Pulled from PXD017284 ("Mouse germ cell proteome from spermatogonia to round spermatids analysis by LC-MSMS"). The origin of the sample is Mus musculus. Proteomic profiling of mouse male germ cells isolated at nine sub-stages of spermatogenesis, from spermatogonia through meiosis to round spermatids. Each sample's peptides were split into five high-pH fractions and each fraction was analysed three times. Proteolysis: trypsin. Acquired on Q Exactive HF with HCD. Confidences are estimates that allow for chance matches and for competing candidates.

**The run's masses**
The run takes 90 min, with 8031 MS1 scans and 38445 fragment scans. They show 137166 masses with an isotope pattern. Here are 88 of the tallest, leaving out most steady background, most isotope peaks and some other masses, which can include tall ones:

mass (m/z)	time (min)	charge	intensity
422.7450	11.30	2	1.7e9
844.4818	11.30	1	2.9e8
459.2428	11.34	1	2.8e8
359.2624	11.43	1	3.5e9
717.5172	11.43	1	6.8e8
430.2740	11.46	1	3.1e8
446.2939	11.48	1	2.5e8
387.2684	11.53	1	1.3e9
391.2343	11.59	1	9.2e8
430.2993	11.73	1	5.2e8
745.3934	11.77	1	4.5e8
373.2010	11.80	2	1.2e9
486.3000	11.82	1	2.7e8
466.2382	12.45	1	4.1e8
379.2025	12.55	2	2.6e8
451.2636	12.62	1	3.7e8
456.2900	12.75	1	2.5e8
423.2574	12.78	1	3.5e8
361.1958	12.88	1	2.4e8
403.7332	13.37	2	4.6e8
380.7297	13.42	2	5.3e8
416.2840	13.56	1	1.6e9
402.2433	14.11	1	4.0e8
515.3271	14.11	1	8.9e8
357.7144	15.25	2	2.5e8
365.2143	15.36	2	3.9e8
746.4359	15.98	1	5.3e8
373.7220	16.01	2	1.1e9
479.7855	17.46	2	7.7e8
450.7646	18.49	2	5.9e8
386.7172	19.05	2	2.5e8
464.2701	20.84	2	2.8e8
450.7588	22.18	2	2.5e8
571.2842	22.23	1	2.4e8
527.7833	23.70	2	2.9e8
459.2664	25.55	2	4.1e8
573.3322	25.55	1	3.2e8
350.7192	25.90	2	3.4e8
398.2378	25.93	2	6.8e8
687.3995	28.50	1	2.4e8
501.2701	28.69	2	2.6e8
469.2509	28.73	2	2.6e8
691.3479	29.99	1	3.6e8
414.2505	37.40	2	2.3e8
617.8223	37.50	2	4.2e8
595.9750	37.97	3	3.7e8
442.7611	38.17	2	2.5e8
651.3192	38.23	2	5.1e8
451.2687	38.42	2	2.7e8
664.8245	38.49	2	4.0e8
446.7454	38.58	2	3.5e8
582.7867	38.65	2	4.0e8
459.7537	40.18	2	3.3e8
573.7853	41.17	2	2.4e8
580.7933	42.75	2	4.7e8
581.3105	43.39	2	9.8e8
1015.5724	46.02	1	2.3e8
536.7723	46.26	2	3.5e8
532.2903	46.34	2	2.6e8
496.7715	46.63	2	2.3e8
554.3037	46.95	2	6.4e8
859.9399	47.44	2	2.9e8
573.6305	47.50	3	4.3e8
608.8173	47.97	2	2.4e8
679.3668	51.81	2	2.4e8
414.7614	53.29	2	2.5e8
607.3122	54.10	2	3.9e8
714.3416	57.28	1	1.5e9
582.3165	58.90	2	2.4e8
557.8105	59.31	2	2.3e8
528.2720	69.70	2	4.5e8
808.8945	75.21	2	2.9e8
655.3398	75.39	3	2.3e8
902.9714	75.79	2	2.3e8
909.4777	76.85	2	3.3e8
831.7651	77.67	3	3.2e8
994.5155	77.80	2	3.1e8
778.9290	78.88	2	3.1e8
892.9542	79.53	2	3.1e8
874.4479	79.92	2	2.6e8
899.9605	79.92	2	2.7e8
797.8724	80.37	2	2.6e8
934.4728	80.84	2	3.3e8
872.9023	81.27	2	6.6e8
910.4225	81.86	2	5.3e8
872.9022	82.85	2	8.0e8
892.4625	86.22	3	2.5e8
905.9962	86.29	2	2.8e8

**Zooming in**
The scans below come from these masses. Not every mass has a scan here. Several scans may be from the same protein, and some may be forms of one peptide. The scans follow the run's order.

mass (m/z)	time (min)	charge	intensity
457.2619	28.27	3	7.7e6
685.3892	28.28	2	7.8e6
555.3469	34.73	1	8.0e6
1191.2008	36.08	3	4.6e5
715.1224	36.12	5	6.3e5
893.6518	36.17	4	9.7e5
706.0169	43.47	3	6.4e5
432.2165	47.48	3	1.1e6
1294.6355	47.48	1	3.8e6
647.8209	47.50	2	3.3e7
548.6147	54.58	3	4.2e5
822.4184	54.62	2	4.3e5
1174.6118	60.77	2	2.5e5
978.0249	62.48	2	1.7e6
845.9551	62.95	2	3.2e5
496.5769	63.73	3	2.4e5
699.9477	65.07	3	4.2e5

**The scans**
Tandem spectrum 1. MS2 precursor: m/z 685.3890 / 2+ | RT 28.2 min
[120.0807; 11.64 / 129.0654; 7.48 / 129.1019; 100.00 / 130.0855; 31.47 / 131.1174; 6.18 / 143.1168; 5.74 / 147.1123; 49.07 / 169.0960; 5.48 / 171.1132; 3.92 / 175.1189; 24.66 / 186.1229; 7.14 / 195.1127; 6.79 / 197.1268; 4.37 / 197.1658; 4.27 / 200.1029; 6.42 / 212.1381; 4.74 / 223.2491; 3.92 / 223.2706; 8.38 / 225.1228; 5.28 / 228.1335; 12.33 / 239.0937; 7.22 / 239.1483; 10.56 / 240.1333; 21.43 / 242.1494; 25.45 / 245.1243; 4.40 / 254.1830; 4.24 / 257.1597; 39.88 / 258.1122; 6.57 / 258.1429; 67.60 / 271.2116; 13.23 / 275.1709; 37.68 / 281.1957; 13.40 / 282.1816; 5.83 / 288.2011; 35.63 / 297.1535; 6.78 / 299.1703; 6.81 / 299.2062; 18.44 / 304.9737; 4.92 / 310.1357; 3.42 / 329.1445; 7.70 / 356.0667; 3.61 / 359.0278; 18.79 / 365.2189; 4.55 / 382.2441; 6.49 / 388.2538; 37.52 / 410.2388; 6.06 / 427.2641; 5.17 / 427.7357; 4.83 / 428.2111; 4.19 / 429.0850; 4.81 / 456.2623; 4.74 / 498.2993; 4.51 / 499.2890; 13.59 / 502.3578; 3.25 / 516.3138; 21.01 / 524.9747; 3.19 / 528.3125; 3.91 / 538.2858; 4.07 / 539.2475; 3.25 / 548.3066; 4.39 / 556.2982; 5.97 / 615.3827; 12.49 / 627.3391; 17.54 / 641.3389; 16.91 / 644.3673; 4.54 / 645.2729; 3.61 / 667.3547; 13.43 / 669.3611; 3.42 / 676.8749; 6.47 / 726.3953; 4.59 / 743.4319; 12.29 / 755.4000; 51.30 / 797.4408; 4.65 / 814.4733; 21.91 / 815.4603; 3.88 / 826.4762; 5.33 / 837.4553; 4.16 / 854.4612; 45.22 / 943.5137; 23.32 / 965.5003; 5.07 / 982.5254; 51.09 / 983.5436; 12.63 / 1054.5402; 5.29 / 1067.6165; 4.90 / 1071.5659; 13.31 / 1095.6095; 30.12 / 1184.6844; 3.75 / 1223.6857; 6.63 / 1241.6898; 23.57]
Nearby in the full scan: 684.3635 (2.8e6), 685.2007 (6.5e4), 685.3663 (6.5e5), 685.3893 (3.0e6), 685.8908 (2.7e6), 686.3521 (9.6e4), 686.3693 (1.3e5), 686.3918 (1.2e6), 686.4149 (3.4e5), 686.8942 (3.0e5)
Fragment matches:
- 147.1123: y1 +K
- 275.1709: y2 +Q
- 388.2538: y3 +L
- 516.3138: y4 +Q
- 615.3827: y5 +V
- 743.4319: y6 +Q
- 814.4733: y7 +A
- 943.5137: y8 +E
- 1071.5659: y9 +Q
- 1184.6844: y10 +I
- 1241.6898: y11 +G
- 186.1229: b2 +KG
- 299.2062: b3 +I
- 427.2641: b4 +Q
- 556.2982: b5 +E
- 627.3391: b6 +A
- 755.4000: b7 +Q
- 854.4612: b8 +V
- 427.7357: b8++
- 982.5254: b9 +Q
- 1095.6095: b10 +L
- 548.3066: b10++
- 1223.6857: b11 +Q
- 129.1019: y1-H2O
- 130.0855: y1-NH3
- 257.1597: y2-H2O
- 258.1429: y2-NH3
- 498.2993: y4-H2O
- 499.2890: y4-NH3
- 797.4408: y7-NH3
- 1054.5402: y9-NH3
- 169.0960: b2-NH3
- 281.1957: b3-H2O
- 282.1816: b3-NH3
- 410.2388: b4-NH3
- 538.2858: b5-H2O
- 837.4553: b8-NH3
- 965.5003: b9-NH3
- 271.2116: a3
- 528.3125: a5
- 826.4762: a8
- 1067.6165: a10
- 676.8749: precursor-NH3++
- 143.1168: int(GI-CO)
- 171.1132: int(GI)
- 200.1029: int(AQ)
- 228.1335: int(QV)
- 242.1494: int(IQ)
- 299.1703: int(GIQ)
- 329.1445: int(QEA)
- 428.2111: int(GIQE)
Possible identities:
- KGIQEAQVQLQK (99%)
Source protein: Pyridoxal-dependent decarboxylase domain-containing protein 1 (Pdxdc1, Q99K01)

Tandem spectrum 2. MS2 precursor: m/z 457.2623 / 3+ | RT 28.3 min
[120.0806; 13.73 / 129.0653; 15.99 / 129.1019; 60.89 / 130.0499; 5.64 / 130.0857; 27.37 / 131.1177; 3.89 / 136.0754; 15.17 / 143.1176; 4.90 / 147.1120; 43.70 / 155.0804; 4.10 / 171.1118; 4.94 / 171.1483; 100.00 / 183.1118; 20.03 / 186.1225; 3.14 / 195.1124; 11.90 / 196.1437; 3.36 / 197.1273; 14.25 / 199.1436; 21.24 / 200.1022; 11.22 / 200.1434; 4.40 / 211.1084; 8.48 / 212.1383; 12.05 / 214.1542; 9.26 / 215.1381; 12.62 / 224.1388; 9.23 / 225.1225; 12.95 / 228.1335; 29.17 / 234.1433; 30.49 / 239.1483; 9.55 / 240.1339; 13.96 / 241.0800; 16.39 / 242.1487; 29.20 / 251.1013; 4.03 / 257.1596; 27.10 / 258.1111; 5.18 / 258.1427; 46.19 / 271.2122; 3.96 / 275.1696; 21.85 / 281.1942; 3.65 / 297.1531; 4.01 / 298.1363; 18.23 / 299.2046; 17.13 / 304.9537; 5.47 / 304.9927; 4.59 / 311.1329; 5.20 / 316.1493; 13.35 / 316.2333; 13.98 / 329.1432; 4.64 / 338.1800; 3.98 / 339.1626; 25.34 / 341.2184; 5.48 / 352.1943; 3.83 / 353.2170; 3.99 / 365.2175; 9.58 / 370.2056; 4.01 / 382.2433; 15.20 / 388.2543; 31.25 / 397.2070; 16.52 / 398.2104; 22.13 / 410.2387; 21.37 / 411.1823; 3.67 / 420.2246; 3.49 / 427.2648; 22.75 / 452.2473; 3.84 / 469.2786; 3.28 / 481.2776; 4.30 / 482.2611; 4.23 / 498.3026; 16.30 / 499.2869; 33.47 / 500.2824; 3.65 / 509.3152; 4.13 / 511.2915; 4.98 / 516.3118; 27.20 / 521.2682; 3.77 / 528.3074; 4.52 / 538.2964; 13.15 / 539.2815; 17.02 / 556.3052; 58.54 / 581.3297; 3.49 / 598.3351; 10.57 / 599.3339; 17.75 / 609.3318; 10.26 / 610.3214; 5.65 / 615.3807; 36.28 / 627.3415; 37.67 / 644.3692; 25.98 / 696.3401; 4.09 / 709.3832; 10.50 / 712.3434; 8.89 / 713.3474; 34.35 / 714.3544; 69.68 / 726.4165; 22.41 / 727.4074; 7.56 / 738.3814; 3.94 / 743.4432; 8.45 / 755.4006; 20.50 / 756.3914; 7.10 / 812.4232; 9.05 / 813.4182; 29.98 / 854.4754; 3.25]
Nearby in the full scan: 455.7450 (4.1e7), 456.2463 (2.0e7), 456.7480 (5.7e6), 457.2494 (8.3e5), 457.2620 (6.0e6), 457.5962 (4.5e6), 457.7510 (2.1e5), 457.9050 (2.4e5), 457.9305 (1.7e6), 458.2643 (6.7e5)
The same neutral mass as scan 1, in a different charge state and at about the same time. Shared peaks include that scan's b7, b8, y1, y2, y3, y4, y5 and y6.
Fragment matches:
- 147.1120: y1 +K
- 275.1696: y2 +Q
- 388.2543: y3 +L
- 516.3118: y4 +Q
- 615.3807: y5 +V
- 743.4432: y6 +Q
- 186.1225: b2 +KG
- 299.2046: b3 +I
- 427.2648: b4 +Q
- 556.3052: b5 +E
- 627.3415: b6 +A
- 755.4006: b7 +Q
- 854.4754: b8 +V
- 129.1019: y1-H2O
- 130.0857: y1-NH3
- 257.1596: y2-H2O
- 258.1427: y2-NH3
- 498.3026: y4-H2O
- 499.2869: y4-NH3
- 726.4165: y6-NH3
- 281.1942: b3-H2O
- 410.2387: b4-NH3
- 538.2964: b5-H2O
- 539.2815: b5-NH3
- 609.3318: b6-H2O
- 610.3214: b6-NH3
- 738.3814: b7-NH3
- 271.2122: a3
- 528.3074: a5
- 727.4074: a7
- 311.1329: int(QEA-H2O)
- 329.1432: int(QEA)
- 341.2184: int(VQL)
- 370.2056: int(QLQ)
Possible identities:
- KGIQEAQVQLQK (99%)
Source protein: Pyridoxal-dependent decarboxylase domain-containing protein 1 (Pdxdc1, Q99K01)

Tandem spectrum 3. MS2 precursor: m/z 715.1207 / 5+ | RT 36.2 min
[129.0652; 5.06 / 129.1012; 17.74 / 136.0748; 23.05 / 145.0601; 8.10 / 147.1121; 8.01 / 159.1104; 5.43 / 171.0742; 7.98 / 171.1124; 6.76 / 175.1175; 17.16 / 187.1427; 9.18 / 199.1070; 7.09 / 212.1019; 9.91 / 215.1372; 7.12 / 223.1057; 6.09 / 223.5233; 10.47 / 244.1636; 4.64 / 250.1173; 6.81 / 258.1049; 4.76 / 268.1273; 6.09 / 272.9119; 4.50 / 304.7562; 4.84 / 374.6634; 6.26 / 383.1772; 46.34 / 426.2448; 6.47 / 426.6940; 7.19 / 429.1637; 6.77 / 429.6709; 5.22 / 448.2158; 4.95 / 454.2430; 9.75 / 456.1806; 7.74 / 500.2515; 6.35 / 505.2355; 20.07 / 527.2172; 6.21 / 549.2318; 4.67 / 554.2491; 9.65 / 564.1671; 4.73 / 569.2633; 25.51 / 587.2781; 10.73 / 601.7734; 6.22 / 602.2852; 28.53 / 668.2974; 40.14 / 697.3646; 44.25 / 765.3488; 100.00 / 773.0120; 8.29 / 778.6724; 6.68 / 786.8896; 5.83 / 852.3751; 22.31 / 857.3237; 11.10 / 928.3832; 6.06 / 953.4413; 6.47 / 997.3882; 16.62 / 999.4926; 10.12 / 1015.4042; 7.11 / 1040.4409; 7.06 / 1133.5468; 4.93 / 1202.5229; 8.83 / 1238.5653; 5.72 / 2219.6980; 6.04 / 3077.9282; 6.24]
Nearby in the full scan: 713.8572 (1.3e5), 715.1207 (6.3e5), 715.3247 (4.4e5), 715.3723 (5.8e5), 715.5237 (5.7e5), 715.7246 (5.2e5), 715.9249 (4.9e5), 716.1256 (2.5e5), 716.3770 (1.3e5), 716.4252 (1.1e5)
Fragment matches:
- 175.1175: y1 +R
- 554.2491: y4 +SYE
- 668.2974: y5 +N
- 765.3488: y6 +P
- 383.1772: y6++
- 852.3751: y7 +S
- 426.6940: y7++
- 953.4413: y8 +T
- 1238.5653: y11 +PTS
- 145.0601: b2 +SG
- 456.1806: b5 +SSH
- 527.2172: b6 +A
- 857.3237: b9 +SQD
- 429.1637: b9++
- 928.3832: b10 +A
- 1015.4042: b11 +S
- 374.6634: y6-NH3++
- 997.3882: b11-H2O
- 549.2318: b12-NH3++
- 171.1124: int(PT-CO)
- 199.1070: int(PT)
- 212.1019: int(PN)
- 136.0748: Y immonium
Possible identities:
- SGSSHASQDASVSYPQHHVGNLSPTSTSPNSYER (90%)
Source protein: RNA-binding protein 7 (Rbm7, Q9CQT2)

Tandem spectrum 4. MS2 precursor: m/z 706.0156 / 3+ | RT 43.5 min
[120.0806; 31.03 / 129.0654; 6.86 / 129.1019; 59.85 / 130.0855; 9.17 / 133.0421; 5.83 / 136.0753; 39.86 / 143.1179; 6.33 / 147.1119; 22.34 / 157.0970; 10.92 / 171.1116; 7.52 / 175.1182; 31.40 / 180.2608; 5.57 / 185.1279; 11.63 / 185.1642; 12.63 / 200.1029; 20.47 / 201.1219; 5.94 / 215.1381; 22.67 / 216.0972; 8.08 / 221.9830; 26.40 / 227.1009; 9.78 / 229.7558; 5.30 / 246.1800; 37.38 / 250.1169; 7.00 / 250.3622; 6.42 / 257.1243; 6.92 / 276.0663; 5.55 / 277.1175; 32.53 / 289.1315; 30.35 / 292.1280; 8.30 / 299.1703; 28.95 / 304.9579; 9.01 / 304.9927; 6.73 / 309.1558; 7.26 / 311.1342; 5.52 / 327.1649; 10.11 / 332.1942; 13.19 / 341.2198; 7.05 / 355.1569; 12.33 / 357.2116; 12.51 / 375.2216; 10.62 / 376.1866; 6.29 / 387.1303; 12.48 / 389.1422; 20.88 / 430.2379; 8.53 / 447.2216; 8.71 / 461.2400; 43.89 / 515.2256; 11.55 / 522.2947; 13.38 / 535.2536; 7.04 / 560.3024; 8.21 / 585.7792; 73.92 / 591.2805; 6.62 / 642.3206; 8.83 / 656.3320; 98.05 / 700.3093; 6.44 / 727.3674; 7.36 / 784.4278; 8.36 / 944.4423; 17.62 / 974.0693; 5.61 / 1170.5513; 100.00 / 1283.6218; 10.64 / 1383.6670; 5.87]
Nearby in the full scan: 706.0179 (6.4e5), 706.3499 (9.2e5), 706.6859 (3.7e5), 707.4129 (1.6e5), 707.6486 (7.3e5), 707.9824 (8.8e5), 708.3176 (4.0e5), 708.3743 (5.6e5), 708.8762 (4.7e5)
Fragment matches:
- 175.1182: y1 +R
- 430.2379: y4 +SPA
- 656.3320: y6 +PE
- 784.4278: y7 +K
- 1170.5513: y10 +PEC(+57.02)
- 585.7792: y10++
- 642.3206: y11++ +I
- 727.3674: y13++ +AV
- 157.0970: b2 +VG
- 535.2536: b5 +TNY
- 355.1569: b4-NH3
- 129.1019: a2
- 143.1179: int(AV-CO)
- 171.1116: int(AV)
- 200.1029: int(QA)
- 216.0972: int(TN)
- 227.1009: int(PE)
- 289.1315: int(C(+57.02)K)
- 292.1280: int(YQ)
- 299.1703: int(QAV)
- 387.1303: int(PEC(+57.02))
- 515.2256: int(PEC(+57.02)K)
- 133.0421: C(cam) immonium
- 136.0753: Y immonium
Possible identities:
- VGTNYQAVIPEC(+57.02)KPESPAR (99%)
Source protein: REST corepressor 2 (Rcor2, Q8C796)

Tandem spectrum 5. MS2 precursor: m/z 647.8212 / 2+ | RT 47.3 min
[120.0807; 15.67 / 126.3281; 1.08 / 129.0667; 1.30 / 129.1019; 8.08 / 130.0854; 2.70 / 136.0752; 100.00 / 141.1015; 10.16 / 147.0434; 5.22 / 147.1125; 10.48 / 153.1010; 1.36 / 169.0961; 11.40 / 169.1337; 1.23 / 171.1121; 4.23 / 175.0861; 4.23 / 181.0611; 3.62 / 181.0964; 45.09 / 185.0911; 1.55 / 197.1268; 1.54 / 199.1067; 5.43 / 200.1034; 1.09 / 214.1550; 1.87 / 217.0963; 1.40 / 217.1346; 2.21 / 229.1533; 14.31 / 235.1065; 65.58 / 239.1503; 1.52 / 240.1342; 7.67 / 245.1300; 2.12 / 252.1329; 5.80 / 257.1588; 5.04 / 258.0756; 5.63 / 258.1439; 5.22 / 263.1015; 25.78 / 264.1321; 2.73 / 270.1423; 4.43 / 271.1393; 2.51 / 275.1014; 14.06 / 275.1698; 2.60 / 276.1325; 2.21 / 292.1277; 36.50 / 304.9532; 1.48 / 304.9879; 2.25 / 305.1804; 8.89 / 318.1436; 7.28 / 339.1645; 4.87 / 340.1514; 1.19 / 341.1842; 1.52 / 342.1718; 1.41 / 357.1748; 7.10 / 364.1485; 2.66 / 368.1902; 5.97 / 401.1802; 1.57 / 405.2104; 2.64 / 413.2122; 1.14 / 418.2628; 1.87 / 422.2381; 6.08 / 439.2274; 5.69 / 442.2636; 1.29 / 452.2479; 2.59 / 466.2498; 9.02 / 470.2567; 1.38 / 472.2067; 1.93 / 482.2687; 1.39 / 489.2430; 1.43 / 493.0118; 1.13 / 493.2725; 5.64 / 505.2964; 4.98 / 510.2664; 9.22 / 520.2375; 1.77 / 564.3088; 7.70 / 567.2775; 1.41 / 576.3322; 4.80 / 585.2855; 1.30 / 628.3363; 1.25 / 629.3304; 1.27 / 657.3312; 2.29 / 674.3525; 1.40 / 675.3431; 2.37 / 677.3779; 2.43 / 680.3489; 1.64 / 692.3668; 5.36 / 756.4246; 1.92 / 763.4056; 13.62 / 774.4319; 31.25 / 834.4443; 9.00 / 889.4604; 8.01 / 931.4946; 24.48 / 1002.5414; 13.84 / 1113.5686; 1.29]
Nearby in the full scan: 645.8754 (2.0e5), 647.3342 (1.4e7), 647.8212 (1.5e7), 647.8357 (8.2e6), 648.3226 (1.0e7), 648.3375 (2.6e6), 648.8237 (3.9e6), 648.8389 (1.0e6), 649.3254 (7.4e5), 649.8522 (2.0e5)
Fragment matches:
- 147.1125: y1 +K
- 275.1698: y2 +Q
- 422.2381: y3 +F
- 493.2725: y4 +A
- 564.3088: y5 +A
- 692.3668: y6 +Q
- 763.4056: y7 +A
- 834.4443: y8 +A
- 931.4946: y9 +P
- 466.2498: y9++
- 263.1015: b2 +DF
- 364.1485: b3 +T
- 129.1019: y1-H2O
- 130.0854: y1-NH3
- 257.1588: y2-H2O
- 258.1439: y2-NH3
- 405.2104: y3-NH3
- 675.3431: y6-NH3
- 235.1065: a2
- 240.1342: int(PAA)
- 252.1329: int(TPA-H2O)
- 270.1423: int(TPA)
- 271.1393: int(AAQ)
- 368.1902: int(PAAQ)
- 439.2274: int(PAAQA)
- 510.2664: int(PAAQAA)
- 120.0807: F immonium
Possible identities:
- DFTPAAQAAFQK (99%)
Source protein: Hemoglobin subunit beta-1 (Hbb-b1, P02088) (or a close relative)
Another precursor seems to contribute: YQLDPTASISAK (2+), giving b2 292.1277, y3 305.1804, y4 418.2628, y5 505.2964, b4 520.2375, y6 576.3322, y7 677.3779, y8 774.4319, y9 889.4604, y10 1002.5414

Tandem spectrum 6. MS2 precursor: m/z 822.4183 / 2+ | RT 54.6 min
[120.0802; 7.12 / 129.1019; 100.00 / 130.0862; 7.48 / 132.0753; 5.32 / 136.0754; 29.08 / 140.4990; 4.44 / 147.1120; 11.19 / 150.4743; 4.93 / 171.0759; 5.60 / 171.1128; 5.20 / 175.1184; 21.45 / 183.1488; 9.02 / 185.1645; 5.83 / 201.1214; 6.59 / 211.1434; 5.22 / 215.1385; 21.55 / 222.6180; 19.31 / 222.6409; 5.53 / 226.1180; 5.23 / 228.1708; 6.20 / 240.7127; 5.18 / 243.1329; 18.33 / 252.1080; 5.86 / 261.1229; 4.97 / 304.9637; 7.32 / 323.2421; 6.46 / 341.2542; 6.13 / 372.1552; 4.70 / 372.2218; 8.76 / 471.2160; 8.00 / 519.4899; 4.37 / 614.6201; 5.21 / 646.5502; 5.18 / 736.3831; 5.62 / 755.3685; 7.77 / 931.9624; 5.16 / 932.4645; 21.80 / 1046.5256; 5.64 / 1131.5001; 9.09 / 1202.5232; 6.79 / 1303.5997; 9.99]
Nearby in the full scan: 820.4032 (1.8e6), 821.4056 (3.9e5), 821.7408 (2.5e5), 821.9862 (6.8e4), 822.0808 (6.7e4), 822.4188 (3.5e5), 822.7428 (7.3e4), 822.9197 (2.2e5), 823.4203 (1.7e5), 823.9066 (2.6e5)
Fragment matches:
- 471.2160: y4
- 755.3685: y7 +GLN
- 1131.5001: y10 +FND
- 1202.5232: y11 +A
- 1303.5997: y12 +T
- 228.1708: b2 +KV
- 341.2542: b3 +I
- 211.1434: b2-NH3
- 323.2421: b3-H2O
- 120.0802: F immonium
Possible identities:
- KVITAFNDGLNHLDS (90%)
Source protein: Hemoglobin subunit beta-1 (Hbb-b1, P02088) (or a close relative)

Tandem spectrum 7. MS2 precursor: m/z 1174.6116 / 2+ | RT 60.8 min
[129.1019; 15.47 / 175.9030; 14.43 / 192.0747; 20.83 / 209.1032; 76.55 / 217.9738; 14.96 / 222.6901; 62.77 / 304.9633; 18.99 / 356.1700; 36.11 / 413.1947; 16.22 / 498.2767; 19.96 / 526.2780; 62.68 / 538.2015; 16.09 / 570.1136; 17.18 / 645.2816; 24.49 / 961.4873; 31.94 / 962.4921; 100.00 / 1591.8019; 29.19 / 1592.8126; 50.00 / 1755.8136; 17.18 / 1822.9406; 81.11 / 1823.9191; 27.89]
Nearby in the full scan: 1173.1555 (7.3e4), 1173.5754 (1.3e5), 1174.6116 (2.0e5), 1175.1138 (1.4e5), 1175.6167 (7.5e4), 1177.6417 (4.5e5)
Fragment matches:
- 1822.9406: y17
- 209.1032: b2 +AH
- 356.1700: b3 +F
- 413.1947: b4 +G
- 526.2780: b5 +L
- 129.1019: y1-H2O
Possible identities:
- AHFGLPSVETEEVEGRPPIGVK (60%)
- none of these (40%)
Source protein: AP-1 complex subunit mu-2 (Ap1m2, Q9WVP1), if the peptide is right

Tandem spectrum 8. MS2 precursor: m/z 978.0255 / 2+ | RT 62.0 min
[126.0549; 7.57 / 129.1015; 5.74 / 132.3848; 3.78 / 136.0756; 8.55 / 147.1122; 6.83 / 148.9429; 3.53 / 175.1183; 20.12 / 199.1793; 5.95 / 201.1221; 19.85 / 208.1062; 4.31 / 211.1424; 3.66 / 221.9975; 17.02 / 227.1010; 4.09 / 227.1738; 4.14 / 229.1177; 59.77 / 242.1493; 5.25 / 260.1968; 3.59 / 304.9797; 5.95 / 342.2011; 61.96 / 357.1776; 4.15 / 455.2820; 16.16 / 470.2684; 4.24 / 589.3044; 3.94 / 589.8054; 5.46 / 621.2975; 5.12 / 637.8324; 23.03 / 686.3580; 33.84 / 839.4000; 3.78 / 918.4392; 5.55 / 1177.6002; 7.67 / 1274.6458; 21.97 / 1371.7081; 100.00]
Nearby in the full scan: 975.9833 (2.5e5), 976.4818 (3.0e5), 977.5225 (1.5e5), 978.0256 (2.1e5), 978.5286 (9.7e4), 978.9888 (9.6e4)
Fragment matches:
- 175.1183: y1 +R
- 839.4000: y9
- 1177.6002: y12 +PQL
- 589.3044: y12++
- 1274.6458: y13 +P
- 637.8324: y13++
- 1371.7081: y14 +P
- 686.3580: y14++
- 229.1177: b2 +DL
- 342.2011: b3 +L
- 455.2820: b4 +L
- 201.1221: a2
- 199.1793: int(LL-CO)
- 227.1738: int(LL)
- 242.1493: int(LQ)
- 589.8054: y12++ isotope
Possible identities:
- DLLLQPPPQLGHAGAEAAR with an M+1 precursor (90%)
Source protein: Interferon regulatory factor 2-binding protein 2 (Irf2bp2, E9Q1P8)

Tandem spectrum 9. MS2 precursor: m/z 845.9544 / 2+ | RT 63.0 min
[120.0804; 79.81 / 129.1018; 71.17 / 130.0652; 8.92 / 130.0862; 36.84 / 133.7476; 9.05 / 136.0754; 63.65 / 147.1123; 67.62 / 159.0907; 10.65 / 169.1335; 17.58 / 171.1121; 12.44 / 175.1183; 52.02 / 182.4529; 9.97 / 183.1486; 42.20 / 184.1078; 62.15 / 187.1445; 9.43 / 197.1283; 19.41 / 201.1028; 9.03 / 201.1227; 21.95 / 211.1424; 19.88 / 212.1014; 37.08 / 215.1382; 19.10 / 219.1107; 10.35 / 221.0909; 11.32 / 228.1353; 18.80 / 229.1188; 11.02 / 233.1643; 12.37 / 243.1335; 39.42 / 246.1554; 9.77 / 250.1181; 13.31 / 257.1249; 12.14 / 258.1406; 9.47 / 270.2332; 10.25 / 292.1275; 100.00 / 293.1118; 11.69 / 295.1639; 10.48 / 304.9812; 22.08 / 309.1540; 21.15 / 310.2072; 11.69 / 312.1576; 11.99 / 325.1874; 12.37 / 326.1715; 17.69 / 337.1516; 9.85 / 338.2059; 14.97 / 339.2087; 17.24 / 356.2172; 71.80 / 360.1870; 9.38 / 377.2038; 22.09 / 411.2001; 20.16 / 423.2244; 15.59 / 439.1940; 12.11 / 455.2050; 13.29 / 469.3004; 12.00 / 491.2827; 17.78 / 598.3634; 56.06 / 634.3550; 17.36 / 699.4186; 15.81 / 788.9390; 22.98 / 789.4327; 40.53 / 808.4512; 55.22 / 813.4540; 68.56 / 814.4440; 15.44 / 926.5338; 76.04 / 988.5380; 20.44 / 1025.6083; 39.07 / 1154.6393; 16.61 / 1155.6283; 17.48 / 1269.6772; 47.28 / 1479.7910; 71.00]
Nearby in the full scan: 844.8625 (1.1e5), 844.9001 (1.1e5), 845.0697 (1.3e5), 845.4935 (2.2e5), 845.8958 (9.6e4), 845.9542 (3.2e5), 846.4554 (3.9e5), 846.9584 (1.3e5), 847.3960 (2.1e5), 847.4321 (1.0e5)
Fragment matches:
- 175.1183: y1 +R
- 246.1554: y2 +A
- 598.3634: y6
- 699.4186: y7 +T
- 813.4540: y8 +N
- 926.5338: y9 +I
- 1025.6083: y10 +V
- 1154.6393: y11 +E
- 1269.6772: y12 +D
- 1479.7910: y14 +PI
- 788.9390: y15++ +P
- 212.1014: b2 +NP
- 309.1540: b3 +P
- 292.1275: b3-NH3
- 184.1078: a2
- 326.1715: int(PID)
- 423.2244: int(PPID)
Possible identities:
- NPPIDEVINTPGVVAR (99%)
Source protein: Importin subunit alpha-5 (Kpna1, Q60960)

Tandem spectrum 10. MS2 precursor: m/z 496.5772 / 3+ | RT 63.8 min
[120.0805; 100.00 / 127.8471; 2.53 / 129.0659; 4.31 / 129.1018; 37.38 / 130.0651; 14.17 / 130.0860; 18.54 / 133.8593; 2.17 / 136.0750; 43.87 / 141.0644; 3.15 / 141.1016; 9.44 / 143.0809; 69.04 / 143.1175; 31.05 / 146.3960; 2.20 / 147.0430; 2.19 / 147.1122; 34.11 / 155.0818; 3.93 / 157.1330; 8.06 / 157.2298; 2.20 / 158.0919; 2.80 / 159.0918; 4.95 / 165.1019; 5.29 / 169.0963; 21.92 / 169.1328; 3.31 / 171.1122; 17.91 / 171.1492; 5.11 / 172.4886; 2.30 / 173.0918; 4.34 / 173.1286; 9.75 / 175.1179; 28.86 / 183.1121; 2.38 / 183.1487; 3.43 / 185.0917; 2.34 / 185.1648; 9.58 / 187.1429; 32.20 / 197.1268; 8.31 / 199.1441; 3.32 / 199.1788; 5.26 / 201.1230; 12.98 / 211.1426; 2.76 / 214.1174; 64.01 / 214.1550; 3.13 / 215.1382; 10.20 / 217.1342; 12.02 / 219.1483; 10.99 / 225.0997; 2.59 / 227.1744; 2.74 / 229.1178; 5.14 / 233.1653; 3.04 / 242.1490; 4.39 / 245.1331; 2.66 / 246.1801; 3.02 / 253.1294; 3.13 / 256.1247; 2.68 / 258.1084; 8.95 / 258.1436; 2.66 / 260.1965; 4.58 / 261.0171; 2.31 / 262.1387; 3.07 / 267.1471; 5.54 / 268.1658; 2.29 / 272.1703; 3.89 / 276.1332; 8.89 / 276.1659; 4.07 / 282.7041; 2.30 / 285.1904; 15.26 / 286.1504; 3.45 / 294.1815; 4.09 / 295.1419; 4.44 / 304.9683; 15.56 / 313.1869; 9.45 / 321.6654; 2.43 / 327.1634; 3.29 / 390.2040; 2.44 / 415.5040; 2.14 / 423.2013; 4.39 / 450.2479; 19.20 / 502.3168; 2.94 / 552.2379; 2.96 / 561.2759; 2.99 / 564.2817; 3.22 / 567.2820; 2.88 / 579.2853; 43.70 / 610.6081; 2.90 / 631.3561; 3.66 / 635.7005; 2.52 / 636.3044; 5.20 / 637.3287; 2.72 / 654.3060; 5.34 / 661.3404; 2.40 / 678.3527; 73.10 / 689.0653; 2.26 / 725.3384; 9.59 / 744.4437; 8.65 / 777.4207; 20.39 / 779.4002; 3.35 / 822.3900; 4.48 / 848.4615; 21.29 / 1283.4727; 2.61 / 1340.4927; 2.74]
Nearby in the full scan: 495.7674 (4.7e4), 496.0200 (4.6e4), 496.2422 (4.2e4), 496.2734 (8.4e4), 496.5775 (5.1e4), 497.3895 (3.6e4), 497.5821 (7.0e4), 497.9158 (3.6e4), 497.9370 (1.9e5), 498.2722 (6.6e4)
Fragment matches:
- 147.1122: y1 +K
- 294.1815: y2 +F
- 183.1121: y3++ +A
- 567.2820: y5 +DS
- 654.3060: y6 +S
- 725.3384: y7 +A
- 822.3900: y8 +P
- 295.1419: b2 +FF
- 423.2013: b3 +Q
- 552.2379: b4 +E
- 129.1018: y1-H2O
- 130.0860: y1-NH3
- 636.3044: y6-H2O
- 267.1471: a2
- 120.0805: F immonium
Possible identities:
- FFQELPASDSAFK with an M+1 precursor (99%)
Source protein: Pyridoxal-dependent decarboxylase domain-containing protein 1 (Pdxdc1, Q99K01)

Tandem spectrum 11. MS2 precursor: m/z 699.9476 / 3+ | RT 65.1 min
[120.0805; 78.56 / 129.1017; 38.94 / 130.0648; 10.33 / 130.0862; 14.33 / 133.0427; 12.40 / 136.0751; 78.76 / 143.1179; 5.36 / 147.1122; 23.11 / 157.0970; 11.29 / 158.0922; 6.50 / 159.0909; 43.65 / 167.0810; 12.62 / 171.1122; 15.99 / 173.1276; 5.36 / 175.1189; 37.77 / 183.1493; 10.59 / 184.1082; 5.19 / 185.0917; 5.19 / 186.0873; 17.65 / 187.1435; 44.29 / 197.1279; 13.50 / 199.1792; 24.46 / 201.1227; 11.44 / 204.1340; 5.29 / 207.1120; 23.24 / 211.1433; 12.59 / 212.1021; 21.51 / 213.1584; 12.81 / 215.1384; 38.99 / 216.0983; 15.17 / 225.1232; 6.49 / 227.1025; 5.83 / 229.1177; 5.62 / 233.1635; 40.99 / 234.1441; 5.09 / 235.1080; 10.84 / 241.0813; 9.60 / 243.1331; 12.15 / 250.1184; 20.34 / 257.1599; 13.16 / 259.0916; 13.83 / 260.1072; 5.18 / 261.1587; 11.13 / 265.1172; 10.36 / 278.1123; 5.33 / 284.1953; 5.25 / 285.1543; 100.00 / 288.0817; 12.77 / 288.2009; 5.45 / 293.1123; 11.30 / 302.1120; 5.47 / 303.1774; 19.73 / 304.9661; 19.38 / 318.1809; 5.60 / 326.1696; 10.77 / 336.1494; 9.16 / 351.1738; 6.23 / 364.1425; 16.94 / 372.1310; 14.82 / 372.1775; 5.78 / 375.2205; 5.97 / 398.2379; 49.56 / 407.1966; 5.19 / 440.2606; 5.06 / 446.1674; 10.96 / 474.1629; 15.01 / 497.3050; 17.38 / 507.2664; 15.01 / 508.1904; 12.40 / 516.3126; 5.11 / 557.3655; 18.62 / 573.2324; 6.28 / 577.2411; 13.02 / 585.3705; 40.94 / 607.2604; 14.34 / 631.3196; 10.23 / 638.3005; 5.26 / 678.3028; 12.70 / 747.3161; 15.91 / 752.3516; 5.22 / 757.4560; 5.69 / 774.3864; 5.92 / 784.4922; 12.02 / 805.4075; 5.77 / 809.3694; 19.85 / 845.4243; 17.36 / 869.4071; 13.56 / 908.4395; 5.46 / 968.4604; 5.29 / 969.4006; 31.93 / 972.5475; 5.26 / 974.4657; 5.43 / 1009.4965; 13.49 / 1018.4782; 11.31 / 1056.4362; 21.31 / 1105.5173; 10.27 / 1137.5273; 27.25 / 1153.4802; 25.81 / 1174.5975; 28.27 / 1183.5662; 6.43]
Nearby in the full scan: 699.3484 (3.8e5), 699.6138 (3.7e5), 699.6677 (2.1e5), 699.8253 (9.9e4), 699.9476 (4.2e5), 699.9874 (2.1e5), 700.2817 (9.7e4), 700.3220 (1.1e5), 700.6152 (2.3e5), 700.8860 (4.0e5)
Fragment matches:
- 175.1189: y1 +R
- 507.2664: y4 +NFA
- 638.3005: y5 +M
- 752.3516: y6 +N
- 809.3694: y7 +G
- 969.4006: y8 +C(+57.02)
- 1056.4362: y9 +S
- 1153.4802: y10 +P
- 577.2411: y10++
- 288.0817: b3 +N(+0.98)GD
- 474.1629: b4 +W
- 573.2324: b5 +V
- 158.0922: y1-NH3
- 446.1674: a4
- 372.1310: int(C(+57.02)PN)
- 120.0805: F immonium
- 133.0427: C(cam) immonium
- 159.0909: W immonium
Possible identities:
- N(+0.98)GDWVC(+57.02)PNPSC(+57.02)GNMNFAR with an M+1 precursor (90%)
Source protein: TAF15 RNA polymerase II, TATA box binding protein (TBP)-associated factor (Taf15, Q8BQ46)

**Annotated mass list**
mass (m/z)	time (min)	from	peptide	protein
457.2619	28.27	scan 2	KGIQEAQVQLQK	Pdxdc1
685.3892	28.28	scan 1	KGIQEAQVQLQK	Pdxdc1
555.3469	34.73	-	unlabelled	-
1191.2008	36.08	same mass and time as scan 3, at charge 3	SGSSHASQDASVSYPQHHVGNLSPTSTSPNSYER	Rbm7
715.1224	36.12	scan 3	SGSSHASQDASVSYPQHHVGNLSPTSTSPNSYER	Rbm7
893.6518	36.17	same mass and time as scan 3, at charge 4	SGSSHASQDASVSYPQHHVGNLSPTSTSPNSYER	Rbm7
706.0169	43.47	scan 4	VGTNYQAVIPEC(+57.02)KPESPAR	Rcor2
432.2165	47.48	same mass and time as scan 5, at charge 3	DFTPAAQAAFQK	Hbb-b1 (or a close relative)
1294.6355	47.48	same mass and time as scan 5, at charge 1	DFTPAAQAAFQK	Hbb-b1 (or a close relative)
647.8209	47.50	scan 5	DFTPAAQAAFQK	Hbb-b1 (or a close relative)
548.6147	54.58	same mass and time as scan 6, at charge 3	KVITAFNDGLNHLDS	Hbb-b1 (or a close relative)
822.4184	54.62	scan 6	KVITAFNDGLNHLDS	Hbb-b1 (or a close relative)
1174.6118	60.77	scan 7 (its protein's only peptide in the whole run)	AHFGLPSVETEEVEGRPPIGVK (uncertain)	Ap1m2, if the peptide is right (rests on one peptide)
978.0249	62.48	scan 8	DLLLQPPPQLGHAGAEAAR with an M+1 precursor	Irf2bp2
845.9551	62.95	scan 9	NPPIDEVINTPGVVAR	Kpna1
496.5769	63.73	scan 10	FFQELPASDSAFK with an M+1 precursor	Pdxdc1
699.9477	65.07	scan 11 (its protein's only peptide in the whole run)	N(+0.98)GDWVC(+57.02)PNPSC(+57.02)GNMNFAR with an M+1 precursor	Taf15 (rests on one peptide)

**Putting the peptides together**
- Scans 1, 2 and 10: 2 peptides of Pyridoxal-dependent decarboxylase domain-containing protein 1 (Pdxdc1, Q99K01). These scans cover residues 394-406 and 615-626 of its 787 residues.
- Scans 5 and 6: 2 peptides of Hemoglobin subunit beta-1 (Hbb-b1, P02088). These scans cover residues 67-81 and 122-133 of its 147 residues. 1 of the peptides could also come from a close relative.